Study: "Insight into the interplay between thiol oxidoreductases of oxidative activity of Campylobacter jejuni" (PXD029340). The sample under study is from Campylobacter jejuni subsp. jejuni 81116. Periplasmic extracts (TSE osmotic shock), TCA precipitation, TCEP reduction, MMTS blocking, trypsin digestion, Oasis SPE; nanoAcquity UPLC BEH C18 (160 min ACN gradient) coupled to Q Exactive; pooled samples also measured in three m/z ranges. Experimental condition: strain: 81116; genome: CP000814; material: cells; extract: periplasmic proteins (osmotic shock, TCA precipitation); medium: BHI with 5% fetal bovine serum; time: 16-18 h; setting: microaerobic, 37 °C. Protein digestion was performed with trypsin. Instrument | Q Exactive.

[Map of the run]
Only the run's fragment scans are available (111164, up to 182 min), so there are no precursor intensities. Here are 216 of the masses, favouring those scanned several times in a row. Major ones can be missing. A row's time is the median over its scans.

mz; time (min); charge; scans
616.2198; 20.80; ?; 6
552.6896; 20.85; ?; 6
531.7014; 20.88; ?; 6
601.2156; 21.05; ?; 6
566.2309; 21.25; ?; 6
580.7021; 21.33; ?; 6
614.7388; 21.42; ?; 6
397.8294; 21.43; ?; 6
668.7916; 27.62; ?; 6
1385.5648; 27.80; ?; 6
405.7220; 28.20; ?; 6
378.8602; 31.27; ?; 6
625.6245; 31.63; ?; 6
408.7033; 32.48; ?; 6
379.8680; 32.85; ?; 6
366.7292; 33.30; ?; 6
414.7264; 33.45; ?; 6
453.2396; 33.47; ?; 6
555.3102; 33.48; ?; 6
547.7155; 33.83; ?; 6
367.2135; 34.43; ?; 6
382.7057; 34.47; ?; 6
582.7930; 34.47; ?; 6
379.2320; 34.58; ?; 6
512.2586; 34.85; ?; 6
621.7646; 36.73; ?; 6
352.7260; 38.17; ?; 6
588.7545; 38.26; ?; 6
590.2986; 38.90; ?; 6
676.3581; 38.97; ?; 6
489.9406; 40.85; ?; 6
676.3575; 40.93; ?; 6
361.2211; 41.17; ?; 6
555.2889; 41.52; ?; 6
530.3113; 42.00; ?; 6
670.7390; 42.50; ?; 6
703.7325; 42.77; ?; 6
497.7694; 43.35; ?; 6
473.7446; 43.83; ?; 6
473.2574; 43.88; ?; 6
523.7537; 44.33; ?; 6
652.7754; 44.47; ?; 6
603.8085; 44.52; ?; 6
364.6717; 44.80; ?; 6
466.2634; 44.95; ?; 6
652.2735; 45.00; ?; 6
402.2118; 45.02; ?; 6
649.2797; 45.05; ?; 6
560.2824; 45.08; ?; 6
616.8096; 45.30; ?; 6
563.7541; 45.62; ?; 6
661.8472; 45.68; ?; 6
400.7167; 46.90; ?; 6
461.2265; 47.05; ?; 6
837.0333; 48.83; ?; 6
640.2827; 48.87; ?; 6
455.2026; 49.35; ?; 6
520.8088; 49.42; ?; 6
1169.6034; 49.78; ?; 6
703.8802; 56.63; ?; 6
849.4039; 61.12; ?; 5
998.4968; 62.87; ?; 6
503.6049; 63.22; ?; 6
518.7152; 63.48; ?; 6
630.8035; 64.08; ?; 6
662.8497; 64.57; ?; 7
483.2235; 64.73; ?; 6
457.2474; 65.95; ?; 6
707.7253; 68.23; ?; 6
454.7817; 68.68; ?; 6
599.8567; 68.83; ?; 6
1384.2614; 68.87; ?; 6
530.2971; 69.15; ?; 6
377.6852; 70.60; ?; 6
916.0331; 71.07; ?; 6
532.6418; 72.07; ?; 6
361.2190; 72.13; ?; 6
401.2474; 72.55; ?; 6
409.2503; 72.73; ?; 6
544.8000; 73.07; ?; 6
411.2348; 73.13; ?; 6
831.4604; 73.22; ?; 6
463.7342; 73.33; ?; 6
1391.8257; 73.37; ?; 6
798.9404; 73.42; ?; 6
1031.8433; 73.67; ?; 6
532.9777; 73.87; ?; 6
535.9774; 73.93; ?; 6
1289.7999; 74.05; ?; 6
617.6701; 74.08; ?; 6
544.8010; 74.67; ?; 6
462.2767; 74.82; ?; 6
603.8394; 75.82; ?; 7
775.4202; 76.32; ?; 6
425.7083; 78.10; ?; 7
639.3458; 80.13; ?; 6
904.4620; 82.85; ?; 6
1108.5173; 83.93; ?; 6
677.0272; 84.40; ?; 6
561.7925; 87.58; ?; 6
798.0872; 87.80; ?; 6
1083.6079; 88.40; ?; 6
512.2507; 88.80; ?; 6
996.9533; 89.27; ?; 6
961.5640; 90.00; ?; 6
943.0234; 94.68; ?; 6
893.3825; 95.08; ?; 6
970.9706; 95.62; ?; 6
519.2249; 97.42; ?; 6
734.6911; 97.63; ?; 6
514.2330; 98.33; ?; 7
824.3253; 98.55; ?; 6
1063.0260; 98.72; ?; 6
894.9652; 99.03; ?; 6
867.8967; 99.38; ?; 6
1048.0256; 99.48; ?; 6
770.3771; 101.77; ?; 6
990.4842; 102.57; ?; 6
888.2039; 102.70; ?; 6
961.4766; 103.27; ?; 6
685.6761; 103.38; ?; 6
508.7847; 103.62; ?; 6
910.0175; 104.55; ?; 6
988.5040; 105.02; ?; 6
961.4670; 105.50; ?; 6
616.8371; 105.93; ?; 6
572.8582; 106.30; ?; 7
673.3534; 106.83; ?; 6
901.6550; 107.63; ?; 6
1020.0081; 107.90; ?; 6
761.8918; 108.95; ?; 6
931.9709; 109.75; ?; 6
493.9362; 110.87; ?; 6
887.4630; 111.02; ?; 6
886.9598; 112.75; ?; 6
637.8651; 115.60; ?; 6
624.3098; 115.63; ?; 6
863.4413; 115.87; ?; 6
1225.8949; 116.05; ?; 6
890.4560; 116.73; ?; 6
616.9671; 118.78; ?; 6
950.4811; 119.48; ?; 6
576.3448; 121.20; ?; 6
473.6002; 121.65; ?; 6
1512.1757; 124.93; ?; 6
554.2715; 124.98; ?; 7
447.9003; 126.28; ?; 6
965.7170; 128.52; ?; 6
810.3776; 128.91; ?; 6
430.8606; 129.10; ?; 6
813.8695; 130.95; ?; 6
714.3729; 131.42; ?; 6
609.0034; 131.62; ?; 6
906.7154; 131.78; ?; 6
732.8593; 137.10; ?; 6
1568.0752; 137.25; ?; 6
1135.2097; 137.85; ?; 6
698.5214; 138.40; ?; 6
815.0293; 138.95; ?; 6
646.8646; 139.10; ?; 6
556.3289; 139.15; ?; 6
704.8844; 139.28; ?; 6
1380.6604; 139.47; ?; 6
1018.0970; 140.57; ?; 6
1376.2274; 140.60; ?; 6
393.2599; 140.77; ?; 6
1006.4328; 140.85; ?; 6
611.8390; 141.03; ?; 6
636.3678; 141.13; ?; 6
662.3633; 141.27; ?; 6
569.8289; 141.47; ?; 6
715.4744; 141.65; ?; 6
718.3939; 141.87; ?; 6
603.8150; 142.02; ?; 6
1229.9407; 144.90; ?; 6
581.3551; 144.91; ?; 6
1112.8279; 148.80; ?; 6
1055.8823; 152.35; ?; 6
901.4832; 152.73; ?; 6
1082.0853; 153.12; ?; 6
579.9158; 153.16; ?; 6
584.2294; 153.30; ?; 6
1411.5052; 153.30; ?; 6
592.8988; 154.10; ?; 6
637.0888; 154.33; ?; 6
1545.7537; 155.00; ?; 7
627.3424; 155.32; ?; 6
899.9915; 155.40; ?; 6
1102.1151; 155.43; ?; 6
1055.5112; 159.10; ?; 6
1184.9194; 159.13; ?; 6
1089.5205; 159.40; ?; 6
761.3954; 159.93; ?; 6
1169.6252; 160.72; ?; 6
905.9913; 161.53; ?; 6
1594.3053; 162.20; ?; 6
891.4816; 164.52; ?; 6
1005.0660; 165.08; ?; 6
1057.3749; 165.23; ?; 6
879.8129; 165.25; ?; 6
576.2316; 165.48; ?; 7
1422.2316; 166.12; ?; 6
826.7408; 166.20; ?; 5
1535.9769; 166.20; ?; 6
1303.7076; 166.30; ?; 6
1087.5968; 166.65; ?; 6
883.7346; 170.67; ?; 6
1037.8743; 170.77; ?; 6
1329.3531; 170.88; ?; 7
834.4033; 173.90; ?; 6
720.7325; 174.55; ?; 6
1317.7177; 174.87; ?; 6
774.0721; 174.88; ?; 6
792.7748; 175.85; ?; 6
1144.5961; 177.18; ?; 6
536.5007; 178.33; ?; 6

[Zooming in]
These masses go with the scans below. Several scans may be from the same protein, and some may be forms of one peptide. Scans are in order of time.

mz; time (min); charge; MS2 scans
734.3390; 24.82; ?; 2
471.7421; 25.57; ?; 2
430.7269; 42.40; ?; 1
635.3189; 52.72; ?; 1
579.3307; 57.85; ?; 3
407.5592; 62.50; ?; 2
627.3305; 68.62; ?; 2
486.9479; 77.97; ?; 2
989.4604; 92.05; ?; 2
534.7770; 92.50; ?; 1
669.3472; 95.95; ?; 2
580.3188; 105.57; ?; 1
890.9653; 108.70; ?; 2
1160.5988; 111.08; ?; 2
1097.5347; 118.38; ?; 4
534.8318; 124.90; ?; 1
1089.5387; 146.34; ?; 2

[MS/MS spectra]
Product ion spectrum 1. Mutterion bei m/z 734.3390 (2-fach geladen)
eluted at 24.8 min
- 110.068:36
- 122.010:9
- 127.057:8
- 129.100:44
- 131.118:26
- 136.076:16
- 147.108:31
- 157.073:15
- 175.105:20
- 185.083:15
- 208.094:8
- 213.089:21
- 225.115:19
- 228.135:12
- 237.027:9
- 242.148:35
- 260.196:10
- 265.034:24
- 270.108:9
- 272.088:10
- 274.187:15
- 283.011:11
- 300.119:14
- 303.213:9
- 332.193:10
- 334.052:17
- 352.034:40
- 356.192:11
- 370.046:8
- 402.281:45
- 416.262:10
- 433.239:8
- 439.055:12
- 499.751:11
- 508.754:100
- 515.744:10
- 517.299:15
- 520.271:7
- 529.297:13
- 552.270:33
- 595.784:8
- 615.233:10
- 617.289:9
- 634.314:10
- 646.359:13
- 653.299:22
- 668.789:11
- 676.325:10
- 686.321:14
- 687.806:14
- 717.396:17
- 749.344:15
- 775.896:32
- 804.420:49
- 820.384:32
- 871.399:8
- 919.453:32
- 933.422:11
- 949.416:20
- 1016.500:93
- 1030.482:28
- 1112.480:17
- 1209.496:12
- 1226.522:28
Assignment: IQNYEADNSTNAK (confidence 99%)
From: DUF6844 domain-containing protein (B1T03_03815, A0A624LJW1)
Marked peaks: y3 (332.19) | y4 (433.24) | y5 (520.27) | y6 (634.31) | y7 (749.34) | y8 (820.38) | y9 (949.42) | y10 (1112.48) | y11 (1226.52) | b2 (242.15) | b3 (356.19) | y6-NH3 (617.29) | y11-NH3 (1209.50) | y12-H2O^2+ (668.79) | imm Y (136.08)

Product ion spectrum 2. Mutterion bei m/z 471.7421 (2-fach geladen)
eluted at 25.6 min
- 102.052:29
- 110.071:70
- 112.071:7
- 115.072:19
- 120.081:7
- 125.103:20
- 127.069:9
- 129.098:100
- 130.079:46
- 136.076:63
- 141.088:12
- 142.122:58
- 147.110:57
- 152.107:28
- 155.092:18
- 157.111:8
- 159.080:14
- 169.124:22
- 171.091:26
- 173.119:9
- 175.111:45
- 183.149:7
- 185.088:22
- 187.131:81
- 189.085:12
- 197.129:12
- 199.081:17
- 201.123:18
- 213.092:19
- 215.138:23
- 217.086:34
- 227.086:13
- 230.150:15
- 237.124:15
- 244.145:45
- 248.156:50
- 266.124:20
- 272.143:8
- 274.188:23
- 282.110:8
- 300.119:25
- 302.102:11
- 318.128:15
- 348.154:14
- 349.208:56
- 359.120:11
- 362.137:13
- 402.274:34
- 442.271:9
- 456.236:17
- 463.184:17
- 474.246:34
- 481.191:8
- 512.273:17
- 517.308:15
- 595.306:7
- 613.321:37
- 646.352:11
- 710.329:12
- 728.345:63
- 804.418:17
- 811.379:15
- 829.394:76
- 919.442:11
Assignment: LTDTYTTK (confidence 99%)
From: Ribosome-recycling factor (frr, A8FK24)
Marked peaks: y1 (147.11) | y2 (248.16) | y3 (349.21) | y4 (512.27) | y5 (613.32) | y6 (728.35) | y7 (829.39) | b2 (215.14) | y2-H2O (230.15) | y5-H2O (595.31) | y6-H2O (710.33) | y7-H2O (811.38) | b2-H2O (197.13) | internal-TDT-H2O (300.12) | internal-TDT (318.13) | internal-TDTY (481.19) | imm Y (136.08)

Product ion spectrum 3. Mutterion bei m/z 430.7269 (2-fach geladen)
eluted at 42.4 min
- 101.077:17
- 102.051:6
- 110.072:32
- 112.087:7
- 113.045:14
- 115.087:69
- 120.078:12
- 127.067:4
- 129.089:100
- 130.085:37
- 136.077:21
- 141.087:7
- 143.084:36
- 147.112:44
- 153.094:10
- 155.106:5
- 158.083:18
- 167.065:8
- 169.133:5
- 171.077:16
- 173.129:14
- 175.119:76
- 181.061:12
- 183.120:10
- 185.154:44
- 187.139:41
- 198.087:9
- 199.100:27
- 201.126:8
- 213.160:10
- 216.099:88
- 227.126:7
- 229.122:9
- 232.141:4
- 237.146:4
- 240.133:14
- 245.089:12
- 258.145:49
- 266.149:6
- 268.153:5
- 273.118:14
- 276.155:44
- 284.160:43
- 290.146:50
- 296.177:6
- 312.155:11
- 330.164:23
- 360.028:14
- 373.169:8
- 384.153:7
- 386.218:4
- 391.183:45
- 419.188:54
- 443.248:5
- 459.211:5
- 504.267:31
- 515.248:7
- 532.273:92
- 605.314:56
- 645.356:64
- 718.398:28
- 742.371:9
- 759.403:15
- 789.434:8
Assignment: TNILEDR (confidence 99%)
From: DUF6844 domain-containing protein (B1T03_03815, A0A624LJW1)
Marked peaks: y1 (175.12) | y2 (290.15) | y3 (419.19) | y4 (532.27) | y5 (645.36) | y6 (759.40) | b2 (216.10) | y2-NH3 (273.12) | y4-NH3 (515.25) | y6-NH3 (742.37) | b2-H2O (198.09) | b3-NH3 (312.16) | imm R-NH3 (112.09)
Probable co-eluting peptide: AALTIDEK [z=2] - y1 (147.11) | y2 (276.16) | y3 (391.18) | y4 (504.27) | y5 (605.31) | y6 (718.40) | y7 (789.43)

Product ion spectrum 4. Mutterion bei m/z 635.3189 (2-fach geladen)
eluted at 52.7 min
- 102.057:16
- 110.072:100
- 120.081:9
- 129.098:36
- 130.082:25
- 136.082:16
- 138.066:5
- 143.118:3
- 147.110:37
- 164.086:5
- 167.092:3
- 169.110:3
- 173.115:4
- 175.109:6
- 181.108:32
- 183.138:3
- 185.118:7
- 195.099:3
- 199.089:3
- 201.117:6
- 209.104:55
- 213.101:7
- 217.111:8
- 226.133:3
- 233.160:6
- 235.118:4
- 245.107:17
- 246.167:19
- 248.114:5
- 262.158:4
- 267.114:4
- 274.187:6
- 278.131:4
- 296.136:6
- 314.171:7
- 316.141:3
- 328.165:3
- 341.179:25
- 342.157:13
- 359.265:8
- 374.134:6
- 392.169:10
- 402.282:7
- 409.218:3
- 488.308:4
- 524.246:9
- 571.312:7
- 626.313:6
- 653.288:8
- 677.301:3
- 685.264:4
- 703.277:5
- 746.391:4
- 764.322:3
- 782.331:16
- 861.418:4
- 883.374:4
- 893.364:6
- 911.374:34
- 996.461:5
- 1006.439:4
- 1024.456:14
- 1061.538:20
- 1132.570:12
Assignment: HASLDEEELVK (confidence 99%)
From: ATP-dependent protease subunit HslV (hslV, A8FL81)
Marked peaks: y1 (147.11) | y3 (359.27) | y4 (488.31) | y6 (746.39) | y7 (861.42) | y9 (1061.54) | y10 (1132.57) | b2 (209.10) | b3 (296.14) | b4 (409.22) | b5 (524.25) | b6 (653.29) | b7 (782.33) | b8 (911.37) | b9 (1024.46) | b7-H2O (764.32) | b8-H2O (893.36) | b9-H2O (1006.44) | a2 (181.11) | a8 (883.37) | a9 (996.46) | p-H2O^2+ (626.31) | imm H (110.07)

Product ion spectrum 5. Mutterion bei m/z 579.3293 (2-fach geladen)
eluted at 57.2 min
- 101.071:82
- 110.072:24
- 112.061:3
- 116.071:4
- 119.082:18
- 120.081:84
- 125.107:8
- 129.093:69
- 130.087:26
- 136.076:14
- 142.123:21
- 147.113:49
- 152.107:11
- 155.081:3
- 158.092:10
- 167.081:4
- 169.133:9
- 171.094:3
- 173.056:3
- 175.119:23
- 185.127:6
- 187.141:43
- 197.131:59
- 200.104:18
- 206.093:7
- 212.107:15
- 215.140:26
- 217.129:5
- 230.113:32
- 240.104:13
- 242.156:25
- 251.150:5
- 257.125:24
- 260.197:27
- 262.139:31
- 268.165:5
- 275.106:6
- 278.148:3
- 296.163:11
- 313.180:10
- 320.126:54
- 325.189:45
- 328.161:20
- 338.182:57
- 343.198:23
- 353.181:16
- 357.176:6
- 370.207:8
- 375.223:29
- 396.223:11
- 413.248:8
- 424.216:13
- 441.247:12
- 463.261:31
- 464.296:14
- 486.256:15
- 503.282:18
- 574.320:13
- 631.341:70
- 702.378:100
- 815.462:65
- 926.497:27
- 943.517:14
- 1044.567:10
Assignment: LTQLAGAQLDK (confidence 99%)
From: DUF6844 domain-containing protein (B1T03_03815, A0A624LJW1)
Marked peaks: y1 (147.11) | y2 (262.14) | y3 (375.22) | y4 (503.28) | y5 (574.32) | y6 (631.34) | y7 (702.38) | y8 (815.46) | y9 (943.52) | y10 (1044.57) | b2 (215.14) | b3 (343.20) | y1-NH3 (130.09) | y4-NH3 (486.26) | y9-NH3 (926.50) | y9-H2O^2+ (463.26) | b2-H2O (197.13) | b3-H2O (325.19) | internal-LA (185.13) | internal-AQ (200.10) | internal-TQ (230.11) | internal-GAQ (257.13) | internal-AGAQ (328.16) | internal-QLD (357.18) | internal-QLAG (370.21) | imm Q (101.07)

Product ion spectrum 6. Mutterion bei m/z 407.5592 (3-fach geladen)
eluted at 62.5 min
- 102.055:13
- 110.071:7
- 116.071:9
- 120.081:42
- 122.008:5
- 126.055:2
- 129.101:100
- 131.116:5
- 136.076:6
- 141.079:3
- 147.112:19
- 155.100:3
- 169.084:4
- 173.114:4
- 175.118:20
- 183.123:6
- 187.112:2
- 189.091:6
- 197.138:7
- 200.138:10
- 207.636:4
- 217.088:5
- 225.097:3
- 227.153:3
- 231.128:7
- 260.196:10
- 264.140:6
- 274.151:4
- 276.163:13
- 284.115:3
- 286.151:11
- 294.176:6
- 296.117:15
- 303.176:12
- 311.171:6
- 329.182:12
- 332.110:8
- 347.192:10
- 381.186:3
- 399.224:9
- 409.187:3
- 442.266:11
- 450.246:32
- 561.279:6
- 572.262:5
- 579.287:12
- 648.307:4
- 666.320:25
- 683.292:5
Assignment: AKEILSEFQR (confidence 99%)
From: Thiol:disulfide interchange protein DsbA (E7R33_04645, A0A5T1D0W9)
Marked peaks: y1 (175.12) | y2 (303.18) | y3 (450.25) | y4 (579.29) | y5 (666.32) | b2 (200.14) | b3 (329.18) | b4 (442.27) | y2-NH3 (286.15) | y4-H2O (561.28) | y5-H2O (648.31) | b3-H2O (311.17) | imm E (102.06) | imm F (120.08)

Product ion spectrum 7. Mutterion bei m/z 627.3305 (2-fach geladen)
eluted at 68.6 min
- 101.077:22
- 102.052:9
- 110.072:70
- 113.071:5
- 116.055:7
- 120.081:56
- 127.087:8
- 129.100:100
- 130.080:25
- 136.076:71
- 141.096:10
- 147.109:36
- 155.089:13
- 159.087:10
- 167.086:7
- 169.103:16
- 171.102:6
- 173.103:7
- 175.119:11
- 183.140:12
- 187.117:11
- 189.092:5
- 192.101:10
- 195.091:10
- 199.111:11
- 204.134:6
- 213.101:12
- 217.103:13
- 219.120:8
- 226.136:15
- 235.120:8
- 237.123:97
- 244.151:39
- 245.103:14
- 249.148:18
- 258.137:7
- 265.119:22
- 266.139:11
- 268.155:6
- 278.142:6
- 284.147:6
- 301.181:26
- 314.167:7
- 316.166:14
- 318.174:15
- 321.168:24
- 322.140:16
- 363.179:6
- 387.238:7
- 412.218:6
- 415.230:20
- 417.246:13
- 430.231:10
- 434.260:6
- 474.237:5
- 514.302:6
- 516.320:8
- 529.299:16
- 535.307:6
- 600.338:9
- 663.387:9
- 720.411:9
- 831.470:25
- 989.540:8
Assignment: TYGTPAFVVNGK (confidence 99%)
From: Thiol:disulfide interchange protein DsbA (E7R33_04645, A0A5T1D0W9)
Marked peaks: y2 (204.13) | y3 (318.17) | y4 (417.25) | y5 (516.32) | y6 (663.39) | y8 (831.47) | y10 (989.54) | b2 (265.12) | b3 (322.14) | a2 (237.12) | internal-PAF (316.17) | internal-PAFVV (514.30) | imm F (120.08) | imm Y (136.08)

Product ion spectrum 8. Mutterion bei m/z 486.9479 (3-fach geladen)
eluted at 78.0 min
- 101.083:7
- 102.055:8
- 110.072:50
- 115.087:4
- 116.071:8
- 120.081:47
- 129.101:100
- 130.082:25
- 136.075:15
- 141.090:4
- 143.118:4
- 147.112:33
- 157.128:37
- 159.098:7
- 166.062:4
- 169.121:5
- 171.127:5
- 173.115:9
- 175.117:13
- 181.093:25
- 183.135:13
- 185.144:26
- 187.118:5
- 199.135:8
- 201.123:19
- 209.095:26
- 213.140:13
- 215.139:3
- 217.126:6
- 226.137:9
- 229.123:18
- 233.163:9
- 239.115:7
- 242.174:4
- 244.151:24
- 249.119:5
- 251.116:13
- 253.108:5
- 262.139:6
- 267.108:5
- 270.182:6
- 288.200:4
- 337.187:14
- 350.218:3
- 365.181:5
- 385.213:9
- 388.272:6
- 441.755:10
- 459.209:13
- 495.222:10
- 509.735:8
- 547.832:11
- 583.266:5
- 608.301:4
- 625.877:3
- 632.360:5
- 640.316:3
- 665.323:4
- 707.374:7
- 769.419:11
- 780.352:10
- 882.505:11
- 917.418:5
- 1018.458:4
Assignment: [Gln->pyro-Glu]-QPGVLVLHEDIKK (confidence 99%)
From: Response regulator transcription factor (FMI72_02425, A0A6C7ME05)
Marked peaks: y1 (147.11) | y5 (632.36) | y6 (769.42) | y6^2+ (385.21) | y7 (882.51) | y7^2+ (441.76) | y9^2+ (547.83) | y11^2+ (625.88) | b4 (365.18) | y1-H2O (129.10) | a4 (337.19) | internal-GVL (270.18) | internal-VLH (350.22) | internal-LHED (495.22) | imm E (102.06) | imm H (110.07)

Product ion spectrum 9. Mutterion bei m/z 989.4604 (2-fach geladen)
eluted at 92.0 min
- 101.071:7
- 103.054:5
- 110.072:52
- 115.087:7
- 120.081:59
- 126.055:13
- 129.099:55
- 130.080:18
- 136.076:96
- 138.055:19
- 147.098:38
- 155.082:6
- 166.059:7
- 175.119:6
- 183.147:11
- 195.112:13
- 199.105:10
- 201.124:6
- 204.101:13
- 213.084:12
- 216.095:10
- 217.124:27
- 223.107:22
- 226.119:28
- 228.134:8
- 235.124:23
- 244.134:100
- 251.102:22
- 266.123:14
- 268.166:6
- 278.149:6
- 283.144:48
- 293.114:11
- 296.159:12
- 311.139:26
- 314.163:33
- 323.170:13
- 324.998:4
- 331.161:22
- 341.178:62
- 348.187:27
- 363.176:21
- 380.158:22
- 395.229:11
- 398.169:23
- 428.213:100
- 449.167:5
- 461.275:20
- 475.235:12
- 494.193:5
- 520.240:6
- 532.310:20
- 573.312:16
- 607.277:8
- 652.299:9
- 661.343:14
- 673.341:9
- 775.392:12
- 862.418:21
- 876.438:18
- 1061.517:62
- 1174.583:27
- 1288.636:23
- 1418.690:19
Assignment: FYSYENLANTNEALNSK (confidence 99%)
From: DUF6844 domain-containing protein (B1T03_03815, A0A624LJW1)
Marked peaks: y3 (348.19) | y4 (461.28) | y5 (532.31) | y6 (661.34) | y7 (775.39) | y8 (876.44) | y10 (1061.52) | y11 (1174.58) | y12 (1288.64) | b2 (311.14) | b3 (398.17) | y3-NH3 (331.16) | b3-H2O (380.16) | a2 (283.14) | internal-ENLA (428.21) | internal-YENL (520.24) | imm F (120.08) | imm Y (136.08)

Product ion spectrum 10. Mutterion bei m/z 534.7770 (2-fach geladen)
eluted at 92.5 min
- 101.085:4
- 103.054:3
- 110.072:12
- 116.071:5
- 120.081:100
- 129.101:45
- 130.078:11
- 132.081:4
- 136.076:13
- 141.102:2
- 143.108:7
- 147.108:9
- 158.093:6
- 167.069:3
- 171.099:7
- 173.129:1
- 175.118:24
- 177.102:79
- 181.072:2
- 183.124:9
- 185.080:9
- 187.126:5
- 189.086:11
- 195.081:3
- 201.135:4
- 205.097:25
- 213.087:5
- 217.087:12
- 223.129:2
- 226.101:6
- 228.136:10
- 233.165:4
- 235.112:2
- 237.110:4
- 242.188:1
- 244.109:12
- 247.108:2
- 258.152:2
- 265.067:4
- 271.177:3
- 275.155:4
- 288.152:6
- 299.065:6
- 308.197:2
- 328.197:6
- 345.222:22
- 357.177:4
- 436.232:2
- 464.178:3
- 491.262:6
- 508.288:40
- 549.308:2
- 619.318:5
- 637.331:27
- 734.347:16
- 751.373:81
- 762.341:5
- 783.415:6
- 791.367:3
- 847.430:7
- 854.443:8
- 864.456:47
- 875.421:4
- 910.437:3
Assignment: GFLNEYGIR (confidence 99%)
From: DUF6844 domain-containing protein (B1T03_03815, A0A624LJW1)
Marked peaks: y1 (175.12) | y3 (345.22) | y4 (508.29) | y5 (637.33) | y6 (751.37) | y7 (864.46) | b2 (205.10) | y1-NH3 (158.09) | y2-NH3 (271.18) | y3-NH3 (328.20) | y4-NH3 (491.26) | y5-H2O (619.32) | y6-NH3 (734.35) | y7-NH3 (847.43) | a2 (177.10) | internal-LN (228.14) | internal-LNE (357.18) | internal-NEYG (464.18) | imm F (120.08) | imm Y (136.08)

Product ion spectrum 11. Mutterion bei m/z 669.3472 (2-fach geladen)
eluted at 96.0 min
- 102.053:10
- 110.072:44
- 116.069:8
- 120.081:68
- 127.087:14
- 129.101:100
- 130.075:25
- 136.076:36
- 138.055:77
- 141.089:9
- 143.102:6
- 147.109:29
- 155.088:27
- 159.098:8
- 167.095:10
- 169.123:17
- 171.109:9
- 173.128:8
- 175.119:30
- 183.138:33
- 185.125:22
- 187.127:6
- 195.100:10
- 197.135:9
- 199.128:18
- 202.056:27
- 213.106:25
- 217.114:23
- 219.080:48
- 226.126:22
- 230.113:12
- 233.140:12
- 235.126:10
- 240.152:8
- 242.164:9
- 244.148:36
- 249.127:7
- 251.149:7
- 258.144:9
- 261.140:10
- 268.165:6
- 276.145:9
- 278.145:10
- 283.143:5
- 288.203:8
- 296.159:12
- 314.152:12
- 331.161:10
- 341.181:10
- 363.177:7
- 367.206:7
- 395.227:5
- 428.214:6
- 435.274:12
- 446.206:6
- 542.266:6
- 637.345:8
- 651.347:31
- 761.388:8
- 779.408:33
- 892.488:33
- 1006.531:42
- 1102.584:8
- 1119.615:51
Assignment: AM[Oxidation]LNLQSEFIR (confidence 99%)
From: DUF6844 domain-containing protein (B1T03_03815, A0A624LJW1)
Marked peaks: y1 (175.12) | y2 (288.20) | y3 (435.27) | y5 (651.35) | y6 (779.41) | y7 (892.49) | y8 (1006.53) | y9 (1119.62) | b2 (219.08) | b4 (446.21) | y6-H2O (761.39) | y9-NH3 (1102.58) | b3-CH4SO (268.17) | b3-H2O (314.15) | b5-NH3 (542.27) | p-CH4SO^2+ (637.35) | imm F (120.08)

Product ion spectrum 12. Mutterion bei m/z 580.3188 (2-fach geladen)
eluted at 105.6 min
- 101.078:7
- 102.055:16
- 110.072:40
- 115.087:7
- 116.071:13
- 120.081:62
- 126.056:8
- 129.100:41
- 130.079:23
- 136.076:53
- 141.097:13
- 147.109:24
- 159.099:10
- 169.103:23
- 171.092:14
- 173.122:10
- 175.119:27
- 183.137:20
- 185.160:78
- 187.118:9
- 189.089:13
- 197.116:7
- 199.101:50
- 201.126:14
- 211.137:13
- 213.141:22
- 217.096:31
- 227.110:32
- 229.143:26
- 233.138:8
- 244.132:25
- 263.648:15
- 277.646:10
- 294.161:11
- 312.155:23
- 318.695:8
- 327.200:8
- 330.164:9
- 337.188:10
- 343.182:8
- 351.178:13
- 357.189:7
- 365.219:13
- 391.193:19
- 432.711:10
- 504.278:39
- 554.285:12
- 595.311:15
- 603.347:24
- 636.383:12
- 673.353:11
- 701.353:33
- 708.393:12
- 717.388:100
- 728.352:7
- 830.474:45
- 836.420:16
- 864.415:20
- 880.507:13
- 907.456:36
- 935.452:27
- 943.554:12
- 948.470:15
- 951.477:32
Assignment: ESLINVLSER (confidence 99%)
From: Response regulator transcription factor (FMI72_02425, A0A6C7ME05)
Marked peaks: y1 (175.12) | y3 (391.19) | y4 (504.28) | y5 (603.35) | y6 (717.39) | y7 (830.47) | y8 (943.55) | b3 (330.16) | b3-H2O (312.16) | a1 (102.06) | a2 (189.09) | internal-INV (327.20)

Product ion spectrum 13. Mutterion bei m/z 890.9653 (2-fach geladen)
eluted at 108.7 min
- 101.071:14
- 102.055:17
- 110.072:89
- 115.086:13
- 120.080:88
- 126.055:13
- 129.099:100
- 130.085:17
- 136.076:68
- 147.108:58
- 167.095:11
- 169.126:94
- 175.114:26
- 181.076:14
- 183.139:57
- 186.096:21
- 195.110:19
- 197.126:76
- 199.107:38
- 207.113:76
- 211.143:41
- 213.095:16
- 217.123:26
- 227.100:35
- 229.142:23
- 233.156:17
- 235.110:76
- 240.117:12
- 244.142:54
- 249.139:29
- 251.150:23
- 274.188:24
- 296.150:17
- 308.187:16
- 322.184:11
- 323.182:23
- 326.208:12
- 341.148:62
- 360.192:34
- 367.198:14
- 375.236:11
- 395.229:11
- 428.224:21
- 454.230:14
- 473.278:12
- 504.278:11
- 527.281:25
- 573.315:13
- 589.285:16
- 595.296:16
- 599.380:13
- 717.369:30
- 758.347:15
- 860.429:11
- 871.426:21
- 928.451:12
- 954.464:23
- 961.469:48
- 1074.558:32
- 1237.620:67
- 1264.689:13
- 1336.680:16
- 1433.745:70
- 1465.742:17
Assignment: SFIPVYITENHIGYK (confidence 99%)
From: Small ribosomal subunit protein uS19 (rpsS, A8FP17)
Marked peaks: y3 (367.20) | y7 (860.43) | y8 (961.47) | y9 (1074.56) | y10 (1237.62) | y11 (1336.68) | y12 (1433.75) | y12^2+ (717.37) | b2 (235.11) | y1-NH3 (130.09) | a2 (207.11) | internal-PVY (360.19) | internal-IPVY (473.28) | imm E (102.06) | imm H (110.07) | imm F (120.08) | imm Y (136.08)

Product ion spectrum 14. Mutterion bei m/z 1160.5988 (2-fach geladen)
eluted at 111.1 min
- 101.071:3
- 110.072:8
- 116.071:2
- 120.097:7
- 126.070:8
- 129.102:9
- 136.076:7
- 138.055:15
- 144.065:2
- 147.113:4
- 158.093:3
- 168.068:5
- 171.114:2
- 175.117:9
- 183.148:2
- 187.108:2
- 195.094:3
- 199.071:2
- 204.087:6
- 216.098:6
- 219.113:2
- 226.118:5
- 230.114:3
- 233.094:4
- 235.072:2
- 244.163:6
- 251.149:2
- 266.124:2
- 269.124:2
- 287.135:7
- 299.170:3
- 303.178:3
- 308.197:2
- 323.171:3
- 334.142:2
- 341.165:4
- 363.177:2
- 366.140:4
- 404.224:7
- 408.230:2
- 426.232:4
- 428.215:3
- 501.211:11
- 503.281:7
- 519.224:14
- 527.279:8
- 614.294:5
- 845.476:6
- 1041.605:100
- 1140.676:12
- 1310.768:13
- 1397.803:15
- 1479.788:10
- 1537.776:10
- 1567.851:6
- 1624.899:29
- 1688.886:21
Assignment: TMTNAIGSM[Oxidation]SGLVPVQTIVTQR (confidence 99%)
From: DUF6844 domain-containing protein (B1T03_03815, A0A624LJW1)
Marked peaks: y1 (175.12) | y2 (303.18) | y3 (404.22) | y7 (845.48) | y9 (1041.61) | y10 (1140.68) | y12 (1310.77) | y13 (1397.80) | y16 (1688.89) | b2 (233.09) | b3 (334.14) | b5 (519.22) | y1-NH3 (158.09) | y16-CH4SO (1624.90) | b5-H2O (501.21) | b6-H2O (614.29) | internal-IG (171.11) | internal-TN (216.10) | internal-QT (230.11) | internal-SM[Oxidation] (235.07) | internal-TNA-H2O (269.12) | internal-TNA (287.14) | internal-NAI (299.17) | internal-PVQT (426.23) | imm Q (101.07)

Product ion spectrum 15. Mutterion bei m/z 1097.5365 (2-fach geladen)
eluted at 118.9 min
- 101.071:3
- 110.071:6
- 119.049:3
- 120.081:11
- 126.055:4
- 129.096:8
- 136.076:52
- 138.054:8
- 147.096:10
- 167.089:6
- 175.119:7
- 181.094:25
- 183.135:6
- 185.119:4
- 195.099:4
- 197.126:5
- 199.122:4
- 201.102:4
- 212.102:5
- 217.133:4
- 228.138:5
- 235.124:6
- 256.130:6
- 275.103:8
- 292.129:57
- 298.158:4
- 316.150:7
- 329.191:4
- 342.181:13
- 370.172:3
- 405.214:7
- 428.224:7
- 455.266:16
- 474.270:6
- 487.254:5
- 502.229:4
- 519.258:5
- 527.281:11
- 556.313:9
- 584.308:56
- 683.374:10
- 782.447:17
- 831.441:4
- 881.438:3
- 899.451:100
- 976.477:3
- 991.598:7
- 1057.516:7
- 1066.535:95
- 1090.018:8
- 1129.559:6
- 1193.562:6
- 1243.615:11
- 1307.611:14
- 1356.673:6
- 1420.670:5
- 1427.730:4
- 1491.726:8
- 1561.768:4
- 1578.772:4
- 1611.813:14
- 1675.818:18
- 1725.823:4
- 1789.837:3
Assignment: YQINPSAINSM[Oxidation]QDLEDLVK (confidence 90%)
From: Thiol:disulfide interchange protein DsbA (E7R33_04645, A0A5T1D0W9)
Marked peaks: y7 (831.44) | y10 (1193.56) | y11 (1307.61) | y13 (1491.73) | y14 (1578.77) | y15 (1675.82) | y16 (1789.84) | b2 (292.13) | b3 (405.21) | b4 (519.26) | y11-CH4SO (1243.62) | y13-CH4SO (1427.73) | y14-NH3 (1561.77) | y15-CH4SO (1611.81) | b2-NH3 (275.10) | b4-NH3 (502.23) | internal-PSA (256.13) | internal-NPSA (370.17) | imm Q (101.07) | imm Y (136.08)

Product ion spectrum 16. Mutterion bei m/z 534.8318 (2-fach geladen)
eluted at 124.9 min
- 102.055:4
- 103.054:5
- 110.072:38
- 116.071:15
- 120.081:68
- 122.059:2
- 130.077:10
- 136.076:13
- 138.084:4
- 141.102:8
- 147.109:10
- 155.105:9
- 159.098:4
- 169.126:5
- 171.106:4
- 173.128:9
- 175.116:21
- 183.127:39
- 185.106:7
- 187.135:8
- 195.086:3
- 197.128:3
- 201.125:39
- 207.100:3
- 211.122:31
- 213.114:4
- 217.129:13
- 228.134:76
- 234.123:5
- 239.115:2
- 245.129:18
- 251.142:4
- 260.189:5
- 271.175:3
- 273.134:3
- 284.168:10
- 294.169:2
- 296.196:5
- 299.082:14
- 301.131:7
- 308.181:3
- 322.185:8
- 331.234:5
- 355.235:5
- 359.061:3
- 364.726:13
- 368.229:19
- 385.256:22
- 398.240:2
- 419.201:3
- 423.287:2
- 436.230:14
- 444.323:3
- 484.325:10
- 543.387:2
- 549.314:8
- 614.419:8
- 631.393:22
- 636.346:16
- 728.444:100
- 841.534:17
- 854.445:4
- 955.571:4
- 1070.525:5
Assignment: LNLPFVPIR (confidence 99%)
From: Adenine phosphoribosyltransferase (apt, A8FLX6)
Marked peaks: y1 (175.12) | y3 (385.26) | y4 (484.33) | y5 (631.39) | y6 (728.44) | y6^2+ (364.73) | y7 (841.53) | y8 (955.57) | b2 (228.13) | y2-NH3 (271.18) | y3-NH3 (368.23) | internal-VP (197.13) | internal-PF (245.13) | imm F (120.08)
Probable co-eluting peptide: NLYHSEAFSINFR [z=3] - y2 (322.19) | y3 (436.23) | y4 (549.31) | y5 (636.35) | y9 (1070.53)

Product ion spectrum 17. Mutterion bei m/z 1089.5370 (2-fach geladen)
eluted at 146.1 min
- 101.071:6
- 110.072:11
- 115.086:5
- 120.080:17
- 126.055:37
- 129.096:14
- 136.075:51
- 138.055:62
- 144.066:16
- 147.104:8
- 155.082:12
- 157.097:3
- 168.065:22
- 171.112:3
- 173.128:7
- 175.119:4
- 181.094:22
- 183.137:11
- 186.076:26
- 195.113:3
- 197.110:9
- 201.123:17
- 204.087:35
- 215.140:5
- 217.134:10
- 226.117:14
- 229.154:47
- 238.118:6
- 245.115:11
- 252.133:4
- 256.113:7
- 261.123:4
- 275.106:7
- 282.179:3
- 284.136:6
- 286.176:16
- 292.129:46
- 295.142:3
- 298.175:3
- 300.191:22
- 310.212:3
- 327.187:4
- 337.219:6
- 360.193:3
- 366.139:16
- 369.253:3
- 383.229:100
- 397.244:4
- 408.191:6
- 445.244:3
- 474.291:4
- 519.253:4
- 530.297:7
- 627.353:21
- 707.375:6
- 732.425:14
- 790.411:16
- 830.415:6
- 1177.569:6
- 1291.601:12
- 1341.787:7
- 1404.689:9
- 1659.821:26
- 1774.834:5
Against scan 15, the neutral mass is about 16.00 Da lighter. Shared peaks include that scan's b2 and b4. Moved by the same mass: that scan's y10 to 1177.57, y11 to 1291.60, y15 to 1659.82.
Assignment: YQINPSAINSMQDLEDLVK (confidence 90%)
From: Thiol:disulfide interchange protein DsbA (E7R33_04645, A0A5T1D0W9)
Marked peaks: y4 (474.29) | y10 (1177.57) | y11 (1291.60) | y12 (1404.69) | y15 (1659.82) | y15^2+ (830.42) | b2 (292.13) | b4 (519.25) | y2-NH3 (229.15) | b2-NH3 (275.11) | imm Q (101.07) | imm Y (136.08)

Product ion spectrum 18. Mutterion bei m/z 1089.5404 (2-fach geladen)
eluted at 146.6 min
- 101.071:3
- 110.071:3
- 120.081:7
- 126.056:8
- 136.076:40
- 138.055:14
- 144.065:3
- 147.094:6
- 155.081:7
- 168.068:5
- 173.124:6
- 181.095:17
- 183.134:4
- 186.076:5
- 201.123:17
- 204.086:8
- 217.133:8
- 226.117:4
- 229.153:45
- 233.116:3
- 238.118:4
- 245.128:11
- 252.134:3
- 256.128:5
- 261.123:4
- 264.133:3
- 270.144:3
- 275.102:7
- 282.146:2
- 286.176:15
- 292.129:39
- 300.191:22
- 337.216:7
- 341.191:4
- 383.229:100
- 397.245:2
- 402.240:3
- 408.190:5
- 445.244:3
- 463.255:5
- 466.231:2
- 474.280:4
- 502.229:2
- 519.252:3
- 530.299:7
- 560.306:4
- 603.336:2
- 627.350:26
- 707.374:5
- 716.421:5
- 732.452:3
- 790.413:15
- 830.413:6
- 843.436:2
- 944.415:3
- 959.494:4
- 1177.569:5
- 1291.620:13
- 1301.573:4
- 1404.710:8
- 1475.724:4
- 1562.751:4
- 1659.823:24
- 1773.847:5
Same precursor as scan 17. The peaks in common include scan 17's b2, b4, y10, y11, y12, y15 and y15^2+.
Assignment: YQINPSAINSMQDLEDLVK (confidence 99%)
From: Thiol:disulfide interchange protein DsbA (E7R33_04645, A0A5T1D0W9)
Marked peaks: y5 (603.34) | y6 (716.42) | y8 (959.49) | y10 (1177.57) | y11 (1291.62) | y12 (1404.71) | y13 (1475.72) | y14 (1562.75) | y15 (1659.82) | y15^2+ (830.41) | y16 (1773.85) | b2 (292.13) | b4 (519.25) | y2-NH3 (229.15) | b2-NH3 (275.10) | b4-NH3 (502.23) | a2 (264.13) | internal-PSA-H2O (238.12) | internal-PSA (256.13) | imm Q (101.07) | imm Y (136.08)

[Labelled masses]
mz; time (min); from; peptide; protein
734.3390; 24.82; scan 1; IQNYEADNSTNAK; DUF6844 domain-containing protein (A0A624LJW1)
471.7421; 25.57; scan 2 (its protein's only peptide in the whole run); LTDTYTTK; frr (rests on one peptide)
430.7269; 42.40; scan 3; TNILEDR; DUF6844 domain-containing protein (A0A624LJW1)
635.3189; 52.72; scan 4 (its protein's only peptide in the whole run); HASLDEEELVK; hslV (rests on one peptide)
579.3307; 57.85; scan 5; LTQLAGAQLDK; DUF6844 domain-containing protein (A0A624LJW1)
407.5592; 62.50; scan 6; AKEILSEFQR; Thiol:disulfide interchange protein DsbA (A0A5T1D0W9)
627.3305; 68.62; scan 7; TYGTPAFVVNGK; Thiol:disulfide interchange protein DsbA (A0A5T1D0W9)
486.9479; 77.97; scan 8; [Gln->pyro-Glu]-QPGVLVLHEDIKK; Response regulator transcription factor (A0A6C7ME05)
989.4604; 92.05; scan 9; FYSYENLANTNEALNSK; DUF6844 domain-containing protein (A0A624LJW1)
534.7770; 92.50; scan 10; GFLNEYGIR; DUF6844 domain-containing protein (A0A624LJW1)
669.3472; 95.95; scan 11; AM[Oxidation]LNLQSEFIR; DUF6844 domain-containing protein (A0A624LJW1)
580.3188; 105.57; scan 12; ESLINVLSER; Response regulator transcription factor (A0A6C7ME05)
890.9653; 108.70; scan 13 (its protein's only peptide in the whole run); SFIPVYITENHIGYK; rpsS (rests on one peptide)
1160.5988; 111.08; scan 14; TMTNAIGSM[Oxidation]SGLVPVQTIVTQR; DUF6844 domain-containing protein (A0A624LJW1)
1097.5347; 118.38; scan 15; YQINPSAINSM[Oxidation]QDLEDLVK; Thiol:disulfide interchange protein DsbA (A0A5T1D0W9)
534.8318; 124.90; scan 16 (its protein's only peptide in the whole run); LNLPFVPIR; apt (rests on one peptide)
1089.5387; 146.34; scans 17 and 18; YQINPSAINSMQDLEDLVK; Thiol:disulfide interchange protein DsbA (A0A5T1D0W9)

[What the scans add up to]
- Scans 1, 3, 5, 9, 10, 11 and 14: 7 peptides of DUF6844 domain-containing protein (B1T03_03815, A0A624LJW1). These scans cover residues 108-118, 129-141, 159-169, 198-219, 267-275, 304-310 and 409-425 of its 452 residues.
- Scans 6, 7, 15, 17 and 18: 3 peptides of Thiol:disulfide interchange protein DsbA (E7R33_04645, A0A5T1D0W9). These scans cover residues 161-170 and 177-207 of its 213 residues.
- Scans 8 and 12: 2 peptides of Response regulator transcription factor (FMI72_02425, A0A6C7ME05). These scans cover residues 21-30 and 171-183 of its 226 residues.